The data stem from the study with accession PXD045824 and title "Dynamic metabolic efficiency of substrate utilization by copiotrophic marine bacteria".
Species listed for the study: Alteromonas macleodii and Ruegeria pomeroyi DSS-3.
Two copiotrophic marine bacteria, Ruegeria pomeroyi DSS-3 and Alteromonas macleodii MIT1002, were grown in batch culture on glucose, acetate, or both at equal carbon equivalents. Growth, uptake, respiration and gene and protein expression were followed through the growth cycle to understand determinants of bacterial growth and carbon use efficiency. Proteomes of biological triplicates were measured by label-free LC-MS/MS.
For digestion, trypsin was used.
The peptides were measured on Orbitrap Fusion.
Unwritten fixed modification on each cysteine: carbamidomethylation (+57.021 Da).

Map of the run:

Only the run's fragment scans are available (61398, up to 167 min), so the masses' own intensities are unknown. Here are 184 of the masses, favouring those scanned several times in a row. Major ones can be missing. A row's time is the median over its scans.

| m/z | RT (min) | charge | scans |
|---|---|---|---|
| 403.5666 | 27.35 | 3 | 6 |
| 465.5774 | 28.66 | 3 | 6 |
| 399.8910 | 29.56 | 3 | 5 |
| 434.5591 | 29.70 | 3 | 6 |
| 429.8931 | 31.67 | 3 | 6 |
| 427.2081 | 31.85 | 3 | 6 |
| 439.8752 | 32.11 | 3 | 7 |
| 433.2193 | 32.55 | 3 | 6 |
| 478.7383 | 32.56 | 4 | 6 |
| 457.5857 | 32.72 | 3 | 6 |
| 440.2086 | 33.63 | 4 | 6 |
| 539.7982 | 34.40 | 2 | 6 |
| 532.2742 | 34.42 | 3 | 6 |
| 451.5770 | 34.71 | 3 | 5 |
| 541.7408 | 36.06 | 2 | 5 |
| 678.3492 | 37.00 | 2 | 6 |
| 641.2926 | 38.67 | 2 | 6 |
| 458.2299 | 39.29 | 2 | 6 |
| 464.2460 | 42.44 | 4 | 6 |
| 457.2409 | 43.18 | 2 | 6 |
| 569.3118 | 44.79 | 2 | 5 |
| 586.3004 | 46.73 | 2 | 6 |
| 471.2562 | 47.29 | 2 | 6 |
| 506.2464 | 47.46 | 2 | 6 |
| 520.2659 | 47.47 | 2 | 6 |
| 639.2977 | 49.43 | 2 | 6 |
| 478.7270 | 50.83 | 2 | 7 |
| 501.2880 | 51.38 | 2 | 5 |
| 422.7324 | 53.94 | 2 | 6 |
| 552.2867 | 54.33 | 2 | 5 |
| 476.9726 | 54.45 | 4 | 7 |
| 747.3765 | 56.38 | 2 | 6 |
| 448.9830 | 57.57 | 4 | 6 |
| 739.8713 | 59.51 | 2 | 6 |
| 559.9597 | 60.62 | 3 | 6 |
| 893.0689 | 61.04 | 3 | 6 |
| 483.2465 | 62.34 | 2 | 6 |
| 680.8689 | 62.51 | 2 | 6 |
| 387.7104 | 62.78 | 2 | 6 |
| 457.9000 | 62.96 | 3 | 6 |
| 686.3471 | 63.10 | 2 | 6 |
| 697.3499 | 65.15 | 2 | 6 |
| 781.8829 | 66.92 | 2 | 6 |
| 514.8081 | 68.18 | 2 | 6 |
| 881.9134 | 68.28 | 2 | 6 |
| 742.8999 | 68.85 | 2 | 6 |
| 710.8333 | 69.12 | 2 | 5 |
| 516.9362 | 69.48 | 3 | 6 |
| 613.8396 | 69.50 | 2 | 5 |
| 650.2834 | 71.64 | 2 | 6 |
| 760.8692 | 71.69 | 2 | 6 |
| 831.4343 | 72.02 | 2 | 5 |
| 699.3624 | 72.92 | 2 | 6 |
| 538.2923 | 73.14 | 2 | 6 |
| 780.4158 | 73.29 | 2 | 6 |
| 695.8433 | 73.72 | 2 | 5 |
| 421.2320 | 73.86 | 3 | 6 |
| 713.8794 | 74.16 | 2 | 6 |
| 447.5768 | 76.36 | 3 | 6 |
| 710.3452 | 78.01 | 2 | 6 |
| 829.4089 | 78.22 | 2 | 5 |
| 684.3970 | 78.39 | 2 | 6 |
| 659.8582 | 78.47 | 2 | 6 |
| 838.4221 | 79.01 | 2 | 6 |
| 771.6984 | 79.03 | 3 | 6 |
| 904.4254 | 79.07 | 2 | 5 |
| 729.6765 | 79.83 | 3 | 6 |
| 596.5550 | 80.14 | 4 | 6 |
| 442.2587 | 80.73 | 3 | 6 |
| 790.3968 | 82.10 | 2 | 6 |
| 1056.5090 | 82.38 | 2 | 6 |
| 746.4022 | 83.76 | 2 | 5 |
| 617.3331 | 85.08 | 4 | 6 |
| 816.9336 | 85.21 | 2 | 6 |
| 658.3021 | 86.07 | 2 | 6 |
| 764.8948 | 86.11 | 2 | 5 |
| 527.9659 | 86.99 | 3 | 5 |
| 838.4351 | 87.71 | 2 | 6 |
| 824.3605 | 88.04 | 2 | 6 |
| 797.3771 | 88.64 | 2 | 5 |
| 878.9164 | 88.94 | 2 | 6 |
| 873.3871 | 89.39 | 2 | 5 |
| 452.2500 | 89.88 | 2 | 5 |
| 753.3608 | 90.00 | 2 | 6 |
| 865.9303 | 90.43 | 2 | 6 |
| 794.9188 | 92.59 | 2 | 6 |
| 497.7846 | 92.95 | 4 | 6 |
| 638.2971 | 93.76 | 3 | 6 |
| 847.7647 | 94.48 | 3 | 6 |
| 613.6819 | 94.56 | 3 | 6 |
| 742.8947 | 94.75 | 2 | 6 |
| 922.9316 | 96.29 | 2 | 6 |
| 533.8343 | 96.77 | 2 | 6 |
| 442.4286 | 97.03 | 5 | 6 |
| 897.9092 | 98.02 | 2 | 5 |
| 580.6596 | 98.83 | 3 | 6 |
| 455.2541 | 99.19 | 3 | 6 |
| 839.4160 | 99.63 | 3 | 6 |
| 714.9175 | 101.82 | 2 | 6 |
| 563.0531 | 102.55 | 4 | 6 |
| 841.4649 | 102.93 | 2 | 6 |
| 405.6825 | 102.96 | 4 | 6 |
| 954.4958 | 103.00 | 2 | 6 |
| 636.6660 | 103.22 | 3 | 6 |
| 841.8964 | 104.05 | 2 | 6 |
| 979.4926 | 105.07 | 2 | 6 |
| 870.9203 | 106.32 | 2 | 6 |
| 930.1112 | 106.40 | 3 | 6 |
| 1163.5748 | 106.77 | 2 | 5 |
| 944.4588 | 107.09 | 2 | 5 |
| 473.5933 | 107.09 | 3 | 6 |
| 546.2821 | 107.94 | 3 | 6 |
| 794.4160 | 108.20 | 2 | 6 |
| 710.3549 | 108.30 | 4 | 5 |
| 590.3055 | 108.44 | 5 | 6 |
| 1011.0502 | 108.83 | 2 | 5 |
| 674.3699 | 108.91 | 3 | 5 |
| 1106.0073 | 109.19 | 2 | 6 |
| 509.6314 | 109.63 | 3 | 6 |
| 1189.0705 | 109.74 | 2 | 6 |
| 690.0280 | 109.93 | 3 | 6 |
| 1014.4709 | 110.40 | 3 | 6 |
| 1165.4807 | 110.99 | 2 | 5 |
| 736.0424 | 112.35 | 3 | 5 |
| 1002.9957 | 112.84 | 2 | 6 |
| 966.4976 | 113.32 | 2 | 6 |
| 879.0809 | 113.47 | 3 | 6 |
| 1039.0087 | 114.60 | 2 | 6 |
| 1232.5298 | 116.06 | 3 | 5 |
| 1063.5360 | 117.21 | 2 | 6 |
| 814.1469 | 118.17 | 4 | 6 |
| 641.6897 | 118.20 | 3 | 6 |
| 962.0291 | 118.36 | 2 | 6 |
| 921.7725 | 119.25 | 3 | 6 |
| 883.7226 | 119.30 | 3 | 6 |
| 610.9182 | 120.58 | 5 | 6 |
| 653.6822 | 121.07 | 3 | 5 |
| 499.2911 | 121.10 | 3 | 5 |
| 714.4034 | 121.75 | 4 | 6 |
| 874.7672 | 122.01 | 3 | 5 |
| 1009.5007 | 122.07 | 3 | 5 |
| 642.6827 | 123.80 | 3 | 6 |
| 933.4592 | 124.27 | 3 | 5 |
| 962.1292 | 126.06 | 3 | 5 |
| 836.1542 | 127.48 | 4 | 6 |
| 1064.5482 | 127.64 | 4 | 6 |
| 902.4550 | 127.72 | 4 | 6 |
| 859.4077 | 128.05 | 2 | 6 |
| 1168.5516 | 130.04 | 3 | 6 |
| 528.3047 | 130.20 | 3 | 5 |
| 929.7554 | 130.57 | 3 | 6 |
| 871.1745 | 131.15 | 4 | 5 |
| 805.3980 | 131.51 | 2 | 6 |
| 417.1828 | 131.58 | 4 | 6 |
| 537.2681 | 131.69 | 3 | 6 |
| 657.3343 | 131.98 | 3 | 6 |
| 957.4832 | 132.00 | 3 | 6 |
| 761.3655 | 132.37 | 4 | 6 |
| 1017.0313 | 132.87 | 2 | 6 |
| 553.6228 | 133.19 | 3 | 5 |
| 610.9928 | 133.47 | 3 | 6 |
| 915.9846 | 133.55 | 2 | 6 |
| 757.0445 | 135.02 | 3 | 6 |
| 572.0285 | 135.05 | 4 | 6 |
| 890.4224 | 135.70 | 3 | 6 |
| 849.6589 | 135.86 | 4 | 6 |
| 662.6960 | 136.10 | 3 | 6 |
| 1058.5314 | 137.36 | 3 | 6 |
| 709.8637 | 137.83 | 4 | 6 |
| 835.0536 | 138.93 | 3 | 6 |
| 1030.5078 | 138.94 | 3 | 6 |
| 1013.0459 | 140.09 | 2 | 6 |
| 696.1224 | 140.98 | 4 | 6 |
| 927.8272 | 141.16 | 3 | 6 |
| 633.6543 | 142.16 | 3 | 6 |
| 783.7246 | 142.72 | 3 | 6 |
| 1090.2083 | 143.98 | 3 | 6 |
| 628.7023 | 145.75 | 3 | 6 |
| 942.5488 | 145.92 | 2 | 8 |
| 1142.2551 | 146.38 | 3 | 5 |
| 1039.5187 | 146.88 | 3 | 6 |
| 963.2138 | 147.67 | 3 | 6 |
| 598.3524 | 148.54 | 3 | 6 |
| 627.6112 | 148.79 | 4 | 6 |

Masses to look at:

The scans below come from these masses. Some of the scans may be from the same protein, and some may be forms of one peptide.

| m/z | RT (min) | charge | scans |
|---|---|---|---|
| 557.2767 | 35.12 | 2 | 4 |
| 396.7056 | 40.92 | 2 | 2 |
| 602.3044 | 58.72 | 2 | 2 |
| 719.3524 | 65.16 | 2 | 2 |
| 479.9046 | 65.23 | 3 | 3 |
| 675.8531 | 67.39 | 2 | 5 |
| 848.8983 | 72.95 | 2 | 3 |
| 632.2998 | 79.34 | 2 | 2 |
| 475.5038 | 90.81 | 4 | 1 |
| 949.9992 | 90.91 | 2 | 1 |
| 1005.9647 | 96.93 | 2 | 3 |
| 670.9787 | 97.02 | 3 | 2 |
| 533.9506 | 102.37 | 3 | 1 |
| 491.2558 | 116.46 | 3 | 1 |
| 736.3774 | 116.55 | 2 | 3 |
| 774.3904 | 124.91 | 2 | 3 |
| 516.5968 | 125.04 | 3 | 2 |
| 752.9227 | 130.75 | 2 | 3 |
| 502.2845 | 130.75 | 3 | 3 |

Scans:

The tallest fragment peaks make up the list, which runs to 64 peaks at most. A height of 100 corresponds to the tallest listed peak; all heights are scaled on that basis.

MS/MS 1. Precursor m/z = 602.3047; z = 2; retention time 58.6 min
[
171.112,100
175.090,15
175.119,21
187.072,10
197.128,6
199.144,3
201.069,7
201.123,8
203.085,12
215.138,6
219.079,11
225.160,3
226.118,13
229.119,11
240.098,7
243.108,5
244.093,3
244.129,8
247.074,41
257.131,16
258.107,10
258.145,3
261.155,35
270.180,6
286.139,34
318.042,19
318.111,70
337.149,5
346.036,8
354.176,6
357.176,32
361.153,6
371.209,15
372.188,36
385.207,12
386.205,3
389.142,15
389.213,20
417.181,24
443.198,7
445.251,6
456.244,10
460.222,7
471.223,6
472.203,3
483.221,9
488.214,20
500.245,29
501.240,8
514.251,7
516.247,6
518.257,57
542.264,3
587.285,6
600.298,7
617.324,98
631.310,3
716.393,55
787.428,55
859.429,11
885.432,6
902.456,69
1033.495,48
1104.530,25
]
Annotation:
ion	m/z
y2 +NK	261.16
y3 +Q	389.21
y4 +E	518.26
y5 +V	617.32
y6 +V	716.39
y7 +A	787.43
y8 +D	902.46
y9 +M	1033.50
y10 +A	1104.53
b2 +VA	171.11
b4 +MD	417.18
b5 +A	488.21
b6 +V	587.29
y2-NH3	244.13
y3-NH3	372.19
y4-H2O	500.25
y5-NH3	600.30
y8-NH3	885.43
a5	460.22
AM-CO internal	175.09
DA internal	187.07
VV internal	199.14
VE-CO internal	201.12
AM internal	203.09
MD-CO internal	219.08
VE internal	229.12
EQ-H2O internal	240.10
QN internal	243.11
MD internal	247.07
EQ internal	258.11
AVV internal	270.18
DAV internal	286.14
AMD internal	318.11
VEQ internal	357.18
DAVV internal	385.21
VVEQ internal	456.24
VEQN internal	471.22
ID: VAMDAVVEQNK
ID confidence: very high

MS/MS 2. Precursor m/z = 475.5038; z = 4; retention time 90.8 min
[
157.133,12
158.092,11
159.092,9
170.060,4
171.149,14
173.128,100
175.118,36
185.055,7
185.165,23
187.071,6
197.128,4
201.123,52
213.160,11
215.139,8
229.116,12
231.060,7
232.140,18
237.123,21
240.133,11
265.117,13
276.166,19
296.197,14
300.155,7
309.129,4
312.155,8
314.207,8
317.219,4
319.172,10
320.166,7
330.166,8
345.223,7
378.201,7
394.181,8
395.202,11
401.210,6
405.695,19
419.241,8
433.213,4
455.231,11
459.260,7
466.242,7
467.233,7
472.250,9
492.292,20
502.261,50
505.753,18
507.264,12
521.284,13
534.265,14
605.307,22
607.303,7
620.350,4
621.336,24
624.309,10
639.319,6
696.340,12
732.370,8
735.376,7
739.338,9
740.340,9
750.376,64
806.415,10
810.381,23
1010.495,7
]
Annotation:
ion	m/z
y1 +R	175.12
y2 +T	276.17
y4 +PE	502.26
y5 +H	639.32
y5(2+)	320.17
y6 +G	696.34
y7 +N	810.38
y7(2+)	405.70
y8(2+) +V	455.23
y9 +T	1010.50
y9(2+)	505.75
b2 +VL	213.16
b3 +T	314.21
y1-NH3	158.09
b3-H2O	296.20
b4-H2O	459.26
a2	185.17
IAD internal	300.16
NGH internal	309.13
DIT-H2O internal	312.16
DIT internal	330.17
LTY internal	378.20
ID: VLTYIADITVNGHPETR
ID confidence: very high
Further peaks fit a co-eluting peptide: VVGTVLLDGTAYGR/3 at m/z 474.26, with y2 232.14, y3 395.20, y4 466.24, y6 624.31, y7 739.34

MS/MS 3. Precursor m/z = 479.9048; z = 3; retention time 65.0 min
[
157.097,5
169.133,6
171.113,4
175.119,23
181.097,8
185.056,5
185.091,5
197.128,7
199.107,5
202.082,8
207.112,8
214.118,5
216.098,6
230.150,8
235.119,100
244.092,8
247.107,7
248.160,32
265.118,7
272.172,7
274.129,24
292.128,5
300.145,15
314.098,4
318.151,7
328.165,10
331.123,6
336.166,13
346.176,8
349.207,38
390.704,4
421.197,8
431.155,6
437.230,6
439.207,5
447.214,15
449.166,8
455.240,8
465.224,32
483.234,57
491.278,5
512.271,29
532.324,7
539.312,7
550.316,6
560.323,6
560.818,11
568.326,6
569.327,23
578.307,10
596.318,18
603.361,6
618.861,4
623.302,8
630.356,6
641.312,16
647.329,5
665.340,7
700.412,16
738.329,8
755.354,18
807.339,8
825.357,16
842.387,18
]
Annotation:
ion	m/z
y2 +TK	248.16
y3 +T	349.21
y4 +Y	512.27
y5 +E	641.31
y6 +N	755.35
y7 +S	842.39
b2 +HP	235.12
b3 +T	336.17
b4 +F	483.23
b5 +L	596.32
y2-H2O	230.15
y5-H2O	623.30
y6-NH3	738.33
y7-NH3	825.36
b3-H2O	318.15
b4-H2O	465.22
b5-H2O	578.31
b6-H2O	665.34
a4	455.24
a5	568.33
PT-CO internal	171.11
PT-H2O internal	181.10
PT internal	199.11
SN internal	202.08
NE-CO internal	216.10
NE internal	244.09
YT-H2O internal	247.11
YT internal	265.12
PTF-H2O internal	328.17
SNE internal	331.12
PTF internal	346.18
ID: HPTFLSNEYTTK
ID confidence: very high

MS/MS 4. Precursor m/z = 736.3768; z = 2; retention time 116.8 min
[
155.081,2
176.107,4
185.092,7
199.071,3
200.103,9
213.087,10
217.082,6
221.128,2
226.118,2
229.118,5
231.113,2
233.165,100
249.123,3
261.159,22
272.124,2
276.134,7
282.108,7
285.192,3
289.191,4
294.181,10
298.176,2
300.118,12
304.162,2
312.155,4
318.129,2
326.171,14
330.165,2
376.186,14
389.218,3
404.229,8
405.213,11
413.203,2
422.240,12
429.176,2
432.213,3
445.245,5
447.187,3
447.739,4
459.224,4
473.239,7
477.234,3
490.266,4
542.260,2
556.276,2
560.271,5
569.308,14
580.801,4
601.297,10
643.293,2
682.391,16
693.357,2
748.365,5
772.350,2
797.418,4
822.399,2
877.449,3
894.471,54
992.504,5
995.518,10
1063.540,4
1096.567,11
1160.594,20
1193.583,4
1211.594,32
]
Annotation:
ion	m/z
y2 +FK	294.18
y3 +Q	422.24
y4 +F	569.31
y5 +L	682.39
y6 +D	797.42
y7 +P	894.47
y7(2+)	447.74
y8 +T	995.52
y9 +T	1096.57
y10 +D	1211.59
b2 +FI	261.16
b3 +D	376.19
b4 +T	477.23
y3-H2O	404.23
y3-NH3	405.21
y7-NH3	877.45
y10-H2O	1193.58
b4-H2O	459.22
b5-H2O	560.27
b7-H2O	772.35
a2	233.17
PD-CO internal	185.09
DT-H2O internal	199.07
PD internal	213.09
DT internal	217.08
ID internal	229.12
FQ internal	276.13
DTT-H2O internal	300.12
IDT-H2O internal	312.16
DTT internal	318.13
PDL internal	326.17
IDT internal	330.17
LFQ internal	389.22
PDLF internal	473.24
PDLFQ internal	601.30
PDLFQF internal	748.37
ID: FIDTTPDLFQFK
ID confidence: very high
Further peaks fit a co-eluting peptide: AGALPAGLEFLEER/2 at m/z 736.89, with b3 200.10, y2 304.16, y5 693.36, y6 822.40, y8 992.50, y9 1063.54, y10 1160.59

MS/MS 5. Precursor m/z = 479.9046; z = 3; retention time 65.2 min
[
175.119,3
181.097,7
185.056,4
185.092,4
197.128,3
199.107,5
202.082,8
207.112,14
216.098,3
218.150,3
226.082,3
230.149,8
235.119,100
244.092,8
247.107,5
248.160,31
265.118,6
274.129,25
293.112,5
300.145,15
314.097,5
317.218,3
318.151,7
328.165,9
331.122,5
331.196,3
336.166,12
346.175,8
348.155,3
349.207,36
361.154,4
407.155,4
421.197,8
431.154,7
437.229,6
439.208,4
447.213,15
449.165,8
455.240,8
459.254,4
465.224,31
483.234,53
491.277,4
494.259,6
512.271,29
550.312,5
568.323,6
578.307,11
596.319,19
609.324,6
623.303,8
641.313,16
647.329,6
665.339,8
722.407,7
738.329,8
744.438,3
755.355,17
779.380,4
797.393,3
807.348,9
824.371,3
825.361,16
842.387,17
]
Same precursor as scan 3 and at about the same time. Recurring here: that scan's b4, b5, y2, y3, y4, y5, y6 and y7.
Annotation:
ion	m/z
y2 +TK	248.16
y3 +T	349.21
y4 +Y	512.27
y5 +E	641.31
y6 +N	755.36
y7 +S	842.39
b2 +HP	235.12
b3 +T	336.17
b4 +F	483.23
b5 +L	596.32
b7 +SN	797.39
y2-H2O	230.15
y3-H2O	331.20
y4-H2O	494.26
y5-H2O	623.30
y6-NH3	738.33
y7-H2O	824.37
y7-NH3	825.36
b4-H2O	465.22
b5-H2O	578.31
b6-H2O	665.34
b7-H2O	779.38
a4	455.24
a5	568.32
PT-H2O internal	181.10
PT internal	199.11
SN internal	202.08
NE-CO internal	216.10
NE-H2O internal	226.08
NE internal	244.09
YT-H2O internal	247.11
YT internal	265.12
EY internal	293.11
PTF-H2O internal	328.17
SNE internal	331.12
PTF internal	346.18
NEY internal	407.16
ID: HPTFLSNEYTTK
ID confidence: very high

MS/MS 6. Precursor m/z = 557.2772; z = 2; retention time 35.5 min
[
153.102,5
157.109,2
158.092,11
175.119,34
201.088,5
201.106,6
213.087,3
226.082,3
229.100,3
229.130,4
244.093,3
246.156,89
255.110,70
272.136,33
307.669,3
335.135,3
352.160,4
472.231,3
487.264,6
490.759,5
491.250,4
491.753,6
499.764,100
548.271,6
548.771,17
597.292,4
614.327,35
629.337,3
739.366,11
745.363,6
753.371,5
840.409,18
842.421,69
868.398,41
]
Annotation:
ion	m/z
y1 +R	175.12
y2 +A	246.16
y6	614.33
y6(2+)	307.67
y7 +M	745.36
y8 +P	842.42
y9(2+) +R	499.76
b2 +DR	272.14
b8	868.40
y1-H2O	157.11
y1-NH3	158.09
y2-NH3	229.13
y9-H2O(2+)	490.76
y9-NH3(2+)	491.25
b2-NH3	255.11
b3-NH3	352.16
a8	840.41
precursor-H2O(2+)	548.27
precursor-NH3(2+)	548.77
AE internal	201.09
PM-CO internal	201.11
PM internal	229.10
ID: DRPMPAAEAR
ID confidence: very high

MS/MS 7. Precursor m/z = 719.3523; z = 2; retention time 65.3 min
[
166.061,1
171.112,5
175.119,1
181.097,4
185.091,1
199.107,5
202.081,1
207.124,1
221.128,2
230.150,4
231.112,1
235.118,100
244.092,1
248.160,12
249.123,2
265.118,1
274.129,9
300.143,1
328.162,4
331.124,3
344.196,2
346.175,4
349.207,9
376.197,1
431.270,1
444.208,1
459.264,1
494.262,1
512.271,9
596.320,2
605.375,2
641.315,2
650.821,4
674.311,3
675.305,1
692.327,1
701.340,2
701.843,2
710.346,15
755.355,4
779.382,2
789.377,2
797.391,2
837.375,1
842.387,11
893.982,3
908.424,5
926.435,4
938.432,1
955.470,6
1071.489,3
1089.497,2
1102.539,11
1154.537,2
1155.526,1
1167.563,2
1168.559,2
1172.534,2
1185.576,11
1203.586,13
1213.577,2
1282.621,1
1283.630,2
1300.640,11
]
Same neutral mass as scan 5, in a different charge state and at about the same time. Shared peaks include that scan's b5, b7, y2, y3, y4, y5, y6 and y7.
Annotation:
ion	m/z
y2 +TK	248.16
y3 +T	349.21
y4 +Y	512.27
y5 +E	641.32
y6 +N	755.36
y7 +S	842.39
y8 +L	955.47
y9 +F	1102.54
y10 +T	1203.59
y11 +P	1300.64
y11(2+)	650.82
b2 +HP	235.12
b5 +TFL	596.32
b7 +SN	797.39
b8 +E	926.44
b9 +Y	1089.50
y2-H2O	230.15
y4-H2O	494.26
y10-H2O	1185.58
y11-H2O	1282.62
b7-H2O	779.38
b8-H2O	908.42
b9-H2O	1071.49
b10-H2O	1172.53
a2	207.12
precursor-H2O(2+)	710.35
PT-CO internal	171.11
PT-H2O internal	181.10
PT internal	199.11
SN internal	202.08
TF-CO internal	221.13
TF-H2O internal	231.11
NE internal	244.09
TF internal	249.12
YT internal	265.12
SNE internal	331.12
PTF internal	346.18
LSNE internal	444.21
y11-H2O iso1	1283.63
ID: HPTFLSNEYTTK
ID confidence: very high

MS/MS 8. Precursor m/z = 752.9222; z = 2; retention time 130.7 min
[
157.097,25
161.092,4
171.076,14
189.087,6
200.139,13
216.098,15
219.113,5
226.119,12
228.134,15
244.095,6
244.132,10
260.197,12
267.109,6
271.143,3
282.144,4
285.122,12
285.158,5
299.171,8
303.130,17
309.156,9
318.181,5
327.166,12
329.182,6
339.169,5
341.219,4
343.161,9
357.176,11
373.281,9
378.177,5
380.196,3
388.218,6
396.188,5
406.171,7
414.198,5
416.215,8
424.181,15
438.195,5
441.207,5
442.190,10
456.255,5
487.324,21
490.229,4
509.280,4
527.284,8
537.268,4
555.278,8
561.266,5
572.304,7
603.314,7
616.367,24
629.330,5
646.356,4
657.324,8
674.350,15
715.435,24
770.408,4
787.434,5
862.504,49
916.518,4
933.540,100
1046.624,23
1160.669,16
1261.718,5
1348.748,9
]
Annotation:
ion	m/z
y2 +LK	260.20
y3 +L	373.28
y4 +N	487.32
y5 +E	616.37
y6 +V	715.44
y7 +F	862.50
y8 +A	933.54
y9 +I	1046.62
y10 +N	1160.67
y11 +T	1261.72
y12 +S	1348.75
b2 +GV	157.10
b3 +S	244.13
b6 +TNI	572.30
y8-NH3	916.52
b3-H2O	226.12
b4-H2O	327.17
b5-H2O	441.21
b5-NH3	442.19
b6-NH3	555.28
ST-CO internal	161.09
ST-H2O internal	171.08
ST internal	189.09
NI-CO internal	200.14
TN internal	216.10
AF internal	219.11
NI internal	228.13
EN internal	244.10
STN-H2O internal	285.12
NIA internal	299.17
STN internal	303.13
AFV internal	318.18
TNI internal	329.18
ENL-H2O internal	339.17
NLL internal	341.22
VEN internal	343.16
ENL internal	357.18
STNI internal	416.22
FVEN internal	490.23
ID: GVSTNIAFVENLLK
ID confidence: very high

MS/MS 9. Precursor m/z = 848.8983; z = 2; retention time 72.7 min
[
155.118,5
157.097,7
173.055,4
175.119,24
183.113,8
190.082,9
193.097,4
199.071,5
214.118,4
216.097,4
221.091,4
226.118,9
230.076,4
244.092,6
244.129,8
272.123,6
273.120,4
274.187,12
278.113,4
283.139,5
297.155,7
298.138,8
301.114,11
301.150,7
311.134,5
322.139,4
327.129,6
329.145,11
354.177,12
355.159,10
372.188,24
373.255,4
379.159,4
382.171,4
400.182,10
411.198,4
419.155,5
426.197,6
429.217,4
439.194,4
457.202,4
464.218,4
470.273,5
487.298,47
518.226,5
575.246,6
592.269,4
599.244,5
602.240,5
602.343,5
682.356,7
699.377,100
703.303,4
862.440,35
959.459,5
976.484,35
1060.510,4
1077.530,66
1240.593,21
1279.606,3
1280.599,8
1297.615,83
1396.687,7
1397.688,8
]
Annotation:
ion	m/z
y1 +R	175.12
y2 +V	274.19
y3 +V	373.26
y4 +N	487.30
y6 +PD	699.38
y7 +Y	862.44
y8 +N	976.48
y9 +T	1077.53
y10 +Y	1240.59
y11 +G	1297.62
y12 +V	1396.69
b3 +GAN(deam)	244.09
b4 +G	301.11
b5 +V	400.18
b6 +G	457.20
y4-NH3	470.27
y6-NH3	682.36
y8-NH3	959.46
y9-NH3	1060.51
y11-H2O	1279.61
y11-NH3	1280.60
b5-H2O	382.17
b6-H2O	439.19
b8-H2O	703.30
a3	216.10
a4	273.12
a5	372.19
GV internal	157.10
N(deam)G internal	173.06
GY-CO internal	193.10
NV internal	214.12
GY internal	221.09
DN internal	230.08
N(deam)GV internal	272.12
NY internal	278.11
GYT internal	322.14
PDN internal	327.13
DNV internal	329.15
YTN internal	379.16
PDNV internal	426.20
y12 iso1	1397.69
ID: GAN(deam)GVGYTNYPDNVVR
ID confidence: high

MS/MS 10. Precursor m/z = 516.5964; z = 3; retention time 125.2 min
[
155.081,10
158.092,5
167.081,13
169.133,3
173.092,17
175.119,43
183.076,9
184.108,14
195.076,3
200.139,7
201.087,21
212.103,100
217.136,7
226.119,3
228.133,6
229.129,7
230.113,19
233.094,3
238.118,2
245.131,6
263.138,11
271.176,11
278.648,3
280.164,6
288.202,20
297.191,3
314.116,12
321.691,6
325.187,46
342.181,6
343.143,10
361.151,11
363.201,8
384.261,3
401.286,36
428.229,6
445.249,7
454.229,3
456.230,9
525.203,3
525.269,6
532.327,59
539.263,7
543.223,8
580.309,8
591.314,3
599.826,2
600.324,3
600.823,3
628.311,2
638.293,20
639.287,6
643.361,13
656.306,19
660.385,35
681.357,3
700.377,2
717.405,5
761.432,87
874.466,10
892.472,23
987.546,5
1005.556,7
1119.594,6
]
Annotation:
ion	m/z
y1 +R	175.12
y2 +L	288.20
y3 +L	401.29
y4 +M	532.33
y5 +Q	660.39
y6 +T	761.43
y7 +M	892.47
y8 +L	1005.56
y9 +N	1119.59
b2 +EA	201.09
b5 +MPN	543.22
b6 +L	656.31
y1-NH3	158.09
y2-NH3	271.18
y3-NH3	384.26
y5-NH3	643.36
y7-H2O	874.47
y8-H2O	987.55
y10-H2O(2+)	599.83
b2-H2O	183.08
b3-H2O	314.12
b6-H2O	638.29
a2	173.09
a6	628.31
PN-CO internal	184.11
NL-CO internal	200.14
PN internal	212.10
LM-CO internal	217.14
NL internal	228.13
TQ internal	230.11
MT internal	233.09
LM internal	245.13
PNL internal	325.19
MPN internal	343.14
MTQ internal	361.15
MPNL internal	456.23
y10-H2O(2+) iso1	600.32
y10-H2O(2+) iso2	600.82
ID: EAMPNLMTQMLLR
ID confidence: very high

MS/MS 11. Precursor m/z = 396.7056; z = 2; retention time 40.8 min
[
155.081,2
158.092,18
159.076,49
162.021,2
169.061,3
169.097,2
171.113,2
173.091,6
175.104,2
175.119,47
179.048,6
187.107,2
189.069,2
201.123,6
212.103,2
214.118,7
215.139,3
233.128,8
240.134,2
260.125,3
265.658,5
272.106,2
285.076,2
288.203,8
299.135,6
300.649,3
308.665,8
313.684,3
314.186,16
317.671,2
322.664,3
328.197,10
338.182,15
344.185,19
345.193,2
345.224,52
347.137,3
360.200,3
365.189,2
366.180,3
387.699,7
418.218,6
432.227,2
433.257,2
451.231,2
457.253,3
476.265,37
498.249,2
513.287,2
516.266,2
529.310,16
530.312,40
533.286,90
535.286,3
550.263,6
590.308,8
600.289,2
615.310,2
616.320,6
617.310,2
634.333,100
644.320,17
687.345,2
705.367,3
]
Annotation:
ion	m/z
y1 +R	175.12
y2 +I	288.20
y3 +G	345.22
y4 +M	476.27
y5 +G	533.29
y6 +T	634.33
y6(2+)	317.67
y7 +A	705.37
b2 +SA	159.08
b3 +T	260.13
y1-NH3	158.09
y3-NH3	328.20
y6-H2O	616.32
y6-NH3	617.31
y6-H2O(2+)	308.67
y7-H2O(2+)	344.19
b4-H2O	299.14
precursor-H2O(2+)	387.70
AT-H2O internal	155.08
GI internal	171.11
AT internal	173.09
GM internal	189.07
TGMG internal	347.14
ID: SATGMGIR
ID confidence: very high

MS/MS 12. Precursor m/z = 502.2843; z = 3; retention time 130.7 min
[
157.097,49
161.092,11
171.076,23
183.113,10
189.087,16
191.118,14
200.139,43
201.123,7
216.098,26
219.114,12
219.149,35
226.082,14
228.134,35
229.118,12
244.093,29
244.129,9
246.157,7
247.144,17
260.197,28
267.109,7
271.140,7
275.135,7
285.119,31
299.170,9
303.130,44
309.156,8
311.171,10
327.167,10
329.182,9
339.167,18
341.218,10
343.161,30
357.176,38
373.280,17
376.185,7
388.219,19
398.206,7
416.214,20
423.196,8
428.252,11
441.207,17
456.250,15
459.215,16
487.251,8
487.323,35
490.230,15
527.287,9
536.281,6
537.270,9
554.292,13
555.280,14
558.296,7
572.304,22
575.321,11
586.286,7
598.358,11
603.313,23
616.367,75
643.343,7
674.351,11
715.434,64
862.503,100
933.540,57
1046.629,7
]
Same neutral mass as scan 8, in a different charge state and at about the same time. Recurring here: scan 8's y2, y3, y4, y5, y6, y7, y8 and y9.
Annotation:
ion	m/z
y2 +LK	260.20
y3 +L	373.28
y4 +N	487.32
y5 +E	616.37
y6 +V	715.43
y7 +F	862.50
y8 +A	933.54
y9 +I	1046.63
b2 +GV	157.10
b3 +S	244.13
b5 +TN	459.22
b6 +I	572.30
b7 +A	643.34
y5-H2O	598.36
b4-H2O	327.17
b5-H2O	441.21
b6-H2O	554.29
b6-NH3	555.28
ST-CO internal	161.09
ST-H2O internal	171.08
ST internal	189.09
AF-CO internal	191.12
NI-CO internal	200.14
VE-CO internal	201.12
TN internal	216.10
AF internal	219.11
FV-CO internal	219.15
EN-H2O internal	226.08
NI internal	228.13
VE internal	229.12
EN internal	244.09
FV internal	247.14
STN-H2O internal	285.12
NIA internal	299.17
STN internal	303.13
TNI-H2O internal	311.17
TNI internal	329.18
ENL-H2O internal	339.17
NLL internal	341.22
VEN internal	343.16
ENL internal	357.18
FVE internal	376.19
STNI internal	416.21
FVEN internal	490.23
ID: GVSTNIAFVENLLK
ID confidence: very high

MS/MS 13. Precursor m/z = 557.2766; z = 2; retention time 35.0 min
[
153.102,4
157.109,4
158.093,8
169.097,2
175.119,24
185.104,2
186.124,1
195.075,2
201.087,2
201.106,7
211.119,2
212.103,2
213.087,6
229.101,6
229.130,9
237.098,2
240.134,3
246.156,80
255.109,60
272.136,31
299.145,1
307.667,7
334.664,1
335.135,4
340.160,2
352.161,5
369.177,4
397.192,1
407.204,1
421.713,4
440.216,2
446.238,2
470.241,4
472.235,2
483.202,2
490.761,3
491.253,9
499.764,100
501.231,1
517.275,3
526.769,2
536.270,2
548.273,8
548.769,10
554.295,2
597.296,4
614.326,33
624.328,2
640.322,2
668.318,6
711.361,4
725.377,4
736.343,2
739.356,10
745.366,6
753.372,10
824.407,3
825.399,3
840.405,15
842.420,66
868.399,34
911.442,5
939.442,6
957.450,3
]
Same precursor as scan 6. Recurring here: that scan's b8, y1, y2, y6, y6(2+), y7, y8 and y9(2+).
Annotation:
ion	m/z
y1 +R	175.12
y2 +A	246.16
y4 +AE	446.24
y5 +A	517.28
y6 +P	614.33
y6(2+)	307.67
y7 +M	745.37
y8 +P	842.42
y8(2+)	421.71
y9(2+) +R	499.76
b2 +DR	272.14
b5(2+) +PMP	299.15
b6 +A	668.32
b6(2+)	334.66
b7 +A	739.36
b8 +E	868.40
b9 +A	939.44
y1-H2O	157.11
y1-NH3	158.09
y2-NH3	229.13
y6-NH3	597.30
y8-H2O	824.41
y8-NH3	825.40
y9-H2O(2+)	490.76
y9-NH3(2+)	491.25
b2-NH3	255.11
b3-NH3	352.16
b4-NH3	483.20
a6	640.32
a7	711.36
a8	840.41
a9	911.44
precursor-H2O(2+)	548.27
precursor-NH3(2+)	548.77
PA internal	169.10
AE internal	201.09
PM-CO internal	201.11
PM internal	229.10
PAA internal	240.13
PAAE internal	369.18
PMPA internal	397.19
PAAEA internal	440.22
ID: DRPMPAAEAR
ID confidence: very high

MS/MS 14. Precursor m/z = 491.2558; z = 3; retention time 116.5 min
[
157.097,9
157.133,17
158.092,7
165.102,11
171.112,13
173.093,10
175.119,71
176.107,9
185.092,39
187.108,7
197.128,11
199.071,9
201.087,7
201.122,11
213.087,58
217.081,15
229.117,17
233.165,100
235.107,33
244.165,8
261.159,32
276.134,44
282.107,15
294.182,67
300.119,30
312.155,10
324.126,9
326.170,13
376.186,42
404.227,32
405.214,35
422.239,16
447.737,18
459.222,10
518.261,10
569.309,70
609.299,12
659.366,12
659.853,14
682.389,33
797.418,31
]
The same neutral mass as scan 4, in a different charge state and at about the same time. Recurring here: scan 4's b2, b3, y2, y3, y4, y5, y6 and y7(2+).
Annotation:
ion	m/z
y2 +FK	294.18
y3 +Q	422.24
y4 +F	569.31
y5 +L	682.39
y6 +D	797.42
y7(2+) +P	447.74
b2 +FI	261.16
b3 +D	376.19
y3-H2O	404.23
y3-NH3	405.21
b4-H2O	459.22
a2	233.17
PD-CO internal	185.09
DT-H2O internal	199.07
ID-CO internal	201.12
PD internal	213.09
DT internal	217.08
ID internal	229.12
FQ internal	276.13
PDL internal	326.17
ID: FIDTTPDLFQFK
ID confidence: high

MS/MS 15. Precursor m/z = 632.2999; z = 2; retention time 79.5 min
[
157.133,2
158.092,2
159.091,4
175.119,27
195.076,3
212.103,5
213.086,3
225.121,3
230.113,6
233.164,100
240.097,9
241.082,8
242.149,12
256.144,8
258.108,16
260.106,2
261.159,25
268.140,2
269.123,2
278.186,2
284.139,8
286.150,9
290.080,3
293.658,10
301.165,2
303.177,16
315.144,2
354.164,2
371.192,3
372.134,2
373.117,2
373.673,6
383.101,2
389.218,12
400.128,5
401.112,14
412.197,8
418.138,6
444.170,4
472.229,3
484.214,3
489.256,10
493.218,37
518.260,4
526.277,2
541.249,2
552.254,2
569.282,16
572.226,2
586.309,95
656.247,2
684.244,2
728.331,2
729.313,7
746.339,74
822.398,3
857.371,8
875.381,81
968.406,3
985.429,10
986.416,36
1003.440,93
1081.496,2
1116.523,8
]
Annotation:
ion	m/z
y1 +R	175.12
y2 +Q	303.18
y3 +W	489.26
y4 +P	586.31
y4(2+)	293.66
y5 +C	746.34
y5(2+)	373.67
y6 +E	875.38
y7 +Q	1003.44
y8 +L	1116.52
b2 +FL	261.16
b3 +Q	389.22
b4 +E	518.26
y1-NH3	158.09
y2-NH3	286.15
y3-NH3	472.23
y4-NH3	569.28
y5-NH3	729.31
y6-H2O	857.37
y7-H2O	985.43
y7-NH3	986.42
y7-H2O(2+)	493.22
a2	233.16
QE-CO internal	230.11
QE-H2O internal	240.10
LQ internal	242.15
PW-CO internal	256.14
QE internal	258.11
PW internal	284.14
EC internal	290.08
WQ internal	315.14
LQE internal	371.19
QEC-H2O internal	400.13
PWQ internal	412.20
QEC internal	418.14
CPW internal	444.17
CPWQ internal	572.23
imm. W	159.09
ID: FLQECPWQR
ID confidence: very high

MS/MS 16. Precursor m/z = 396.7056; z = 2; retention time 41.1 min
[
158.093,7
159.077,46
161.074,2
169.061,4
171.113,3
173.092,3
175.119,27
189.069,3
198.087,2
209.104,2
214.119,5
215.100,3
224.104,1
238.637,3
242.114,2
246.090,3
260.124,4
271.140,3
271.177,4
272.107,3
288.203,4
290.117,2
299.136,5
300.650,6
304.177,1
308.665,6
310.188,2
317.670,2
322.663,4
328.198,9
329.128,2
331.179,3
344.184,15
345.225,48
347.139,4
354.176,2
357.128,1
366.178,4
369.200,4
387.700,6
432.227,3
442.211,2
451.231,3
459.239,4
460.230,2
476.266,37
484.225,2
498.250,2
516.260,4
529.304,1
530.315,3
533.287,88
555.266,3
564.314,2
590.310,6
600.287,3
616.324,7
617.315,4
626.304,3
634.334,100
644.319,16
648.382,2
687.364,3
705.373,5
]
Same precursor as scan 11 and at about the same time. Shared peaks include scan 11's y1, y2, y3, y4, y5, y6, y6(2+) and y7.
Annotation:
ion	m/z
y1 +R	175.12
y2 +I	288.20
y3 +G	345.23
y4 +M	476.27
y4(2+)	238.64
y5 +G	533.29
y6 +T	634.33
y6(2+)	317.67
y7 +A	705.37
b2 +SA	159.08
b3 +T	260.12
y1-NH3	158.09
y2-NH3	271.18
y3-NH3	328.20
y4-NH3	459.24
y5-NH3	516.26
y6-H2O	616.32
y6-H2O(2+)	308.67
y7-H2O	687.36
y7-H2O(2+)	344.18
b3-H2O	242.11
b4-H2O	299.14
b7-H2O	600.29
precursor-H2O(2+)	387.70
GM-CO internal	161.07
GI internal	171.11
AT internal	173.09
GM internal	189.07
GMG internal	246.09
TGM-H2O internal	272.11
TGM internal	290.12
TGMG internal	347.14
ID: SATGMGIR
ID confidence: very high

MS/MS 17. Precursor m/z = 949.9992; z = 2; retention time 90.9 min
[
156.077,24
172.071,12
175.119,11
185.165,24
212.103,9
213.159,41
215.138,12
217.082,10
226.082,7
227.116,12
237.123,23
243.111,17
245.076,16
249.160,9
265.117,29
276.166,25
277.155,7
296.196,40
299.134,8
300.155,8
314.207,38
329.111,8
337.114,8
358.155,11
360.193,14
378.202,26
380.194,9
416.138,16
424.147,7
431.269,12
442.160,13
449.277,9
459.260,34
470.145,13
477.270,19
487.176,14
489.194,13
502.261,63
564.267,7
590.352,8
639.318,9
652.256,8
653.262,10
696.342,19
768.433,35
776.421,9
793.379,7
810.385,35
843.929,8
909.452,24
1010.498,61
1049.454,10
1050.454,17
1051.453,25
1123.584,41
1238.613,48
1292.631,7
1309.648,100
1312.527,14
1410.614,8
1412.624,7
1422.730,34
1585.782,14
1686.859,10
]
Same neutral mass as scan 2, in a different charge state and at about the same time. Recurring here: that scan's b3, y1, y2, y4, y5, y6, y7 and y9.
Annotation:
ion	m/z
y1 +R	175.12
y2 +T	276.17
y4 +PE	502.26
y5 +H	639.32
y6 +G	696.34
y7 +N	810.39
y8 +V	909.45
y9 +T	1010.50
y10 +I	1123.58
y11 +D	1238.61
y12 +A	1309.65
y13 +I	1422.73
y14 +Y	1585.78
y15(2+) +T	843.93
b2 +VL	213.16
b3 +T	314.21
b4 +Y	477.27
b5 +I	590.35
b7 +AD	776.42
y12-NH3	1292.63
b3-H2O	296.20
b4-H2O	459.26
a2	185.17
a4	449.28
NG internal	172.07
LT internal	215.14
TY-CO internal	237.12
YI-CO internal	249.16
TY internal	265.12
YI internal	277.16
IAD internal	300.16
LTY-H2O internal	360.19
LTY internal	378.20
ID: VLTYIADITVNGHPETR
ID confidence: very high

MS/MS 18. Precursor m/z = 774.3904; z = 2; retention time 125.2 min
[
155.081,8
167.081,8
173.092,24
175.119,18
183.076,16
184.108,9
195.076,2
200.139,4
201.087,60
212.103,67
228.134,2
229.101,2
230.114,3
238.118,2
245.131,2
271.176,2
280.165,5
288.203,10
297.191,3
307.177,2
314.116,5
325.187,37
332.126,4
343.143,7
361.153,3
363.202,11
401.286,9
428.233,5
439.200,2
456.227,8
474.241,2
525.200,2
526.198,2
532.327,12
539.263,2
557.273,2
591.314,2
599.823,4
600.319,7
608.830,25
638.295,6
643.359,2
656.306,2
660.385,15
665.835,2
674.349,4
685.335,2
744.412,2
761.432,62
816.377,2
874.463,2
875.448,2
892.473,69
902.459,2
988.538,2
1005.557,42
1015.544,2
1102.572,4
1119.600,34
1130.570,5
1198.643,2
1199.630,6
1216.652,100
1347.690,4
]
Same neutral mass as scan 10, at another charge and at about the same time. Recurring here: scan 10's y2, y3, y4, y5, y6, y7, y8 and y9.
Annotation:
ion	m/z
y1 +R	175.12
y2 +L	288.20
y3 +L	401.29
y4 +M	532.33
y5 +Q	660.39
y6 +T	761.43
y7 +M	892.47
y8 +L	1005.56
y9 +N	1119.60
y10 +P	1216.65
y10(2+)	608.83
y11 +M	1347.69
y11(2+)	674.35
b2 +EA	201.09
b3 +M	332.13
b6 +PNL	656.31
y2-NH3	271.18
y5-NH3	643.36
y6-NH3	744.41
y7-H2O	874.46
y7-NH3	875.45
y8-NH3	988.54
y9-NH3	1102.57
y10-H2O	1198.64
y10-NH3	1199.63
y10-H2O(2+)	599.82
y10-NH3(2+)	600.32
y11-NH3(2+)	665.84
b2-H2O	183.08
b3-H2O	314.12
b5-NH3	526.20
b6-H2O	638.30
a2	173.09
PN-CO internal	184.11
NL-CO internal	200.14
PN internal	212.10
NL internal	228.13
MP internal	229.10
TQ internal	230.11
LM internal	245.13
PNL internal	325.19
MPN internal	343.14
MTQ internal	361.15
MPNL internal	456.23
PNLMT internal	557.27
PNLMTQ internal	685.34
ID: EAMPNLMTQMLLR
ID confidence: very high

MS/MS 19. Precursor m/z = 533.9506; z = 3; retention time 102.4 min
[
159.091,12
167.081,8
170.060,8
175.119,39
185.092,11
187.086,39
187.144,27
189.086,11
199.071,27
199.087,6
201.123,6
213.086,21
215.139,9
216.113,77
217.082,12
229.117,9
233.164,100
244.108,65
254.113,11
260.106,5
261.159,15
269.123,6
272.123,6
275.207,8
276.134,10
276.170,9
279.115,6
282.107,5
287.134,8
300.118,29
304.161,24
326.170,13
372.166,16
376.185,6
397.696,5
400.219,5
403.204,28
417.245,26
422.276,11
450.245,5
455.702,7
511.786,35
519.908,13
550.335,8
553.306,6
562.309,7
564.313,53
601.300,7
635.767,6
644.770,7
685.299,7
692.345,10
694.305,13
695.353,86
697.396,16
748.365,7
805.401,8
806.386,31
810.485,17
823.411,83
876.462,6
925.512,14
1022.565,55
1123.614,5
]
Compared with scan 14, this peptide measures about 128.08 Da heavier. The peaks in common include scan 14's b2 and b3. Moved by the same mass: scan 14's y2 to 422.28 (y3 here), y3 to 550.34 (y4 here), y4 to 697.40 (y5 here), y5 to 810.49 (y6 here), y6 to 925.51 (y7 here).
Annotation:
ion	m/z
y2 +KK	275.21
y3 +F	422.28
y4 +Q	550.34
y5 +F	697.40
y6 +L	810.49
y7 +D	925.51
y8 +P	1022.57
y8(2+)	511.79
y9 +T	1123.61
y9(2+)	562.31
b2 +FI	261.16
b3 +D	376.19
y9-H2O(2+)	553.31
a2	233.16
PDL internal	326.17
PDLFQ internal	601.30
PDLFQF internal	748.37
ID: FIDTTPDLFQFKK
ID confidence: very high

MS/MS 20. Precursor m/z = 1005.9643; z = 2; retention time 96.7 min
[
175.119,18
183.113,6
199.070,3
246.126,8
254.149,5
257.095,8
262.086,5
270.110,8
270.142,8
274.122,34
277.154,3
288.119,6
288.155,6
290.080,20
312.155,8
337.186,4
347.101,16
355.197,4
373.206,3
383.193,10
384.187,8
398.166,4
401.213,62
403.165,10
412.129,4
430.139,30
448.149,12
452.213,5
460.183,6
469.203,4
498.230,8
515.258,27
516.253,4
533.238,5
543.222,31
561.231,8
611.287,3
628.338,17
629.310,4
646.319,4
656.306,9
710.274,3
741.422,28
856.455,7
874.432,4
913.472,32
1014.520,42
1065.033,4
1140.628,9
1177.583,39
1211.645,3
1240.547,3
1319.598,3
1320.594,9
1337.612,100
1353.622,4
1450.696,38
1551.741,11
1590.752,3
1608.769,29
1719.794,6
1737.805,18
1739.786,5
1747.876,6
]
Annotation:
ion	m/z
y1 +R	175.12
y3 +PE	401.21
y4 +N	515.26
y5 +L	628.34
y6 +I	741.42
y7 +D	856.46
y8 +G	913.47
y9 +T	1014.52
y10 +Y	1177.58
y11 +C	1337.61
y12 +I	1450.70
y13 +T	1551.74
y14 +G	1608.77
y15 +E	1737.81
b2 +IC	274.12
b3 +E	403.17
b4 +G	460.18
b5 +T	561.23
y3-NH3	384.19
y4-NH3	498.23
y11-H2O	1319.60
y11-NH3	1320.59
y14-H2O	1590.75
y15-H2O	1719.79
b5-H2O	543.22
b6-H2O	656.31
a2	246.13
a5	533.24
CE-CO internal	262.09
EGT-H2O internal	270.11
EGT internal	288.12
CE internal	290.08
CEG internal	347.10
CEGT internal	448.15
ID: ICEGTICYTGDILNPER
ID confidence: very high

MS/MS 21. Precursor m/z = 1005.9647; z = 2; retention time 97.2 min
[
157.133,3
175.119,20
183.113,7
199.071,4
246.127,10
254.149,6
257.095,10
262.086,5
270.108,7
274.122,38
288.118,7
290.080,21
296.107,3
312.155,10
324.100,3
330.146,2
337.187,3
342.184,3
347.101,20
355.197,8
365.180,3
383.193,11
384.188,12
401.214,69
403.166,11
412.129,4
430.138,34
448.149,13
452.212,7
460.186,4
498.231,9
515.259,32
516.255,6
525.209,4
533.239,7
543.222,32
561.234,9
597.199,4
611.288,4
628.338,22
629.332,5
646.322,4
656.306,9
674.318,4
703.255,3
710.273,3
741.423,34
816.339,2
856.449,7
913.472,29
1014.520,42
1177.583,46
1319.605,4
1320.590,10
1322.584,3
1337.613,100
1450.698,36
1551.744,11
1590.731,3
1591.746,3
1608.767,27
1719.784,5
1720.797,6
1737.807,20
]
The same precursor as scan 20. The peaks in common include scan 20's y8, y9, y10, y11, y12, y13, y14 and y15.
Annotation:
ion	m/z
y1 +R	175.12
y3 +PE	401.21
y4 +N	515.26
y5 +L	628.34
y6 +I	741.42
y7 +D	856.45
y8 +G	913.47
y9 +T	1014.52
y10 +Y	1177.58
y11 +C	1337.61
y12 +I	1450.70
y13 +T	1551.74
y14 +G	1608.77
y15 +E	1737.81
b2 +IC	274.12
b3 +E	403.17
b4 +G	460.19
b5 +T	561.23
b6 +I	674.32
y3-NH3	384.19
y4-NH3	498.23
y11-H2O	1319.61
y11-NH3	1320.59
y14-NH3	1591.75
y15-H2O	1719.78
y15-NH3	1720.80
b5-H2O	543.22
b6-H2O	656.31
b7-H2O	816.34
a2	246.13
a5	533.24
a6	646.32
CE-CO internal	262.09
EGT-H2O internal	270.11
EGT internal	288.12
CE internal	290.08
CY-CO internal	296.11
CY internal	324.10
CEG internal	347.10
CEGT internal	448.15
ID: ICEGTICYTGDILNPER
ID confidence: very high

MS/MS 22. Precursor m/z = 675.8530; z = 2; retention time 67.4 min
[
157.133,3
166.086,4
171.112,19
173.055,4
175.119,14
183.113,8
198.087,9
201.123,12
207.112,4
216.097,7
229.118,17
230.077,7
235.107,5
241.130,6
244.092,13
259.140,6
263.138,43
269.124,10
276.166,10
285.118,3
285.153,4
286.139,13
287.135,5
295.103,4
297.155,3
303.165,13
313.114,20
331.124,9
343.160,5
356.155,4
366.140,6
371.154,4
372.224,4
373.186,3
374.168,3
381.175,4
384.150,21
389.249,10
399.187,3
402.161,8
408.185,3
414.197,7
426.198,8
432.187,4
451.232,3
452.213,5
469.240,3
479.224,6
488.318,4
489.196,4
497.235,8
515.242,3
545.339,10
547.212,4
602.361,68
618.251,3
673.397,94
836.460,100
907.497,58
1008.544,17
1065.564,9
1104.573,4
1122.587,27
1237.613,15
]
Annotation:
ion	m/z
y1 +R	175.12
y2 +T	276.17
y3 +I	389.25
y4 +V	488.32
y5 +G	545.34
y6 +G	602.36
y7 +A	673.40
y8 +Y	836.46
y9 +A	907.50
y10 +T	1008.54
y11 +G	1065.56
y12 +G	1122.59
y13 +D	1237.61
b2 +LD	229.12
b3 +G	286.14
b4 +G	343.16
b6 +TA	515.24
y2-NH3	259.14
y3-NH3	372.22
y12-H2O	1104.57
b5-H2O	426.20
b6-H2O	497.24
a2	201.12
DG internal	173.06
GGT-H2O internal	198.09
AY-CO internal	207.11
GGT internal	216.10
DGG internal	230.08
AY internal	235.11
AGGV internal	285.15
GGTA internal	287.14
DGGT internal	331.12
ID: LDGGTAYAGGVITR
ID confidence: very high

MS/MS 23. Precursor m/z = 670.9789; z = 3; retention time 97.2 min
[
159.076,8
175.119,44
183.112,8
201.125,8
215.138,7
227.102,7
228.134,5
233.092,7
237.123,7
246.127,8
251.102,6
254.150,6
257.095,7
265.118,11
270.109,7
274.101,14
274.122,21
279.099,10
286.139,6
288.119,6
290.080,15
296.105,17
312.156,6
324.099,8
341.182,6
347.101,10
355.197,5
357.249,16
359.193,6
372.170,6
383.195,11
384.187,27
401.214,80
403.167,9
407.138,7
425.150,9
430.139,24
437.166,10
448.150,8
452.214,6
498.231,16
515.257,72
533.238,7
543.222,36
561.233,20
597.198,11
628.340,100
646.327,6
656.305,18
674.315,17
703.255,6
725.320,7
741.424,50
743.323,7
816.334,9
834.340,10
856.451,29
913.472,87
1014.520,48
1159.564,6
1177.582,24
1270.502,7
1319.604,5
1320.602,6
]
Same neutral mass as scan 21, at another charge and at about the same time. Shared peaks include scan 21's y3, y4, y5, y6, y7, y8, y9 and y10.
Annotation:
ion	m/z
y1 +R	175.12
y3 +PE	401.21
y4 +N	515.26
y5 +L	628.34
y6 +I	741.42
y7 +D	856.45
y8 +G	913.47
y9 +T	1014.52
y10 +Y	1177.58
b2 +IC	274.12
b3 +E	403.17
b5 +GT	561.23
b6 +I	674.32
b7 +C	834.34
b11	1270.50
y3-NH3	384.19
y4-NH3	498.23
y10-H2O	1159.56
y11-H2O	1319.60
b5-H2O	543.22
b6-H2O	656.31
b7-H2O	816.33
a2	246.13
a5	533.24
GT internal	159.08
TI internal	215.14
PE internal	227.10
LN internal	228.13
YT-CO internal	237.12
YT internal	265.12
EGT-H2O internal	270.11
TGD internal	274.10
GDI internal	286.14
EGT internal	288.12
CE internal	290.08
CY-CO internal	296.11
CY internal	324.10
CEG internal	347.10
CYT-H2O internal	407.14
CYT internal	425.15
YTGD internal	437.17
CEGT internal	448.15
y11-H2O iso1	1320.60
ID: ICEGTICYTGDILNPER
ID confidence: very high

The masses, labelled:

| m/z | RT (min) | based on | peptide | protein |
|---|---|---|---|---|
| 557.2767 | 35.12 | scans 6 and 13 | DRPMPAAEAR | pyc |
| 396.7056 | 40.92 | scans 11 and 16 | SATGMGIR | pyc |
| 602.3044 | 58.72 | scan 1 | VAMDAVVEQNK | pyc |
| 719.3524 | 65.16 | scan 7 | HPTFLSNEYTTK | pyc |
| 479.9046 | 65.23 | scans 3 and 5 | HPTFLSNEYTTK | pyc |
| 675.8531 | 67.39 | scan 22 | LDGGTAYAGGVITR | pyc |
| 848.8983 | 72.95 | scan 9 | GAN(deam)GVGYTNYPDNVVR | pyc |
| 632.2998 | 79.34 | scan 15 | FLQECPWQR | pyc |
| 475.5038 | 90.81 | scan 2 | VLTYIADITVNGHPETR | pyc |
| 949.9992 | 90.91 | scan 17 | VLTYIADITVNGHPETR | pyc |
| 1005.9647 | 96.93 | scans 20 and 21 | ICEGTICYTGDILNPER | pyc |
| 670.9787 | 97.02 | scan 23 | ICEGTICYTGDILNPER | pyc |
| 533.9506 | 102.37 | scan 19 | FIDTTPDLFQFKK | pyc |
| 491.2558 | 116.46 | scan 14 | FIDTTPDLFQFK | pyc |
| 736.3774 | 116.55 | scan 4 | FIDTTPDLFQFK | pyc |
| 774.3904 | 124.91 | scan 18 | EAMPNLMTQMLLR | pyc |
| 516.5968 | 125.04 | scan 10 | EAMPNLMTQMLLR | pyc |
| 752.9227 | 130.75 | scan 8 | GVSTNIAFVENLLK | pyc |
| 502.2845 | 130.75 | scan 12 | GVSTNIAFVENLLK | pyc |

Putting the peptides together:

- Scans 1, 2, 3, 4, 5, 6, 7, 8, 9, 10, 11, 12, 13, 14, 15, 16, 17, 18, 19, 20, 21, 22 and 23: 13 peptides of Pyruvate carboxylase (pyc, Q5LU87). These scans cover residues 369-390, 424-462, 470-496, 588-596, 602-630 and 657-684 of its 1145 residues.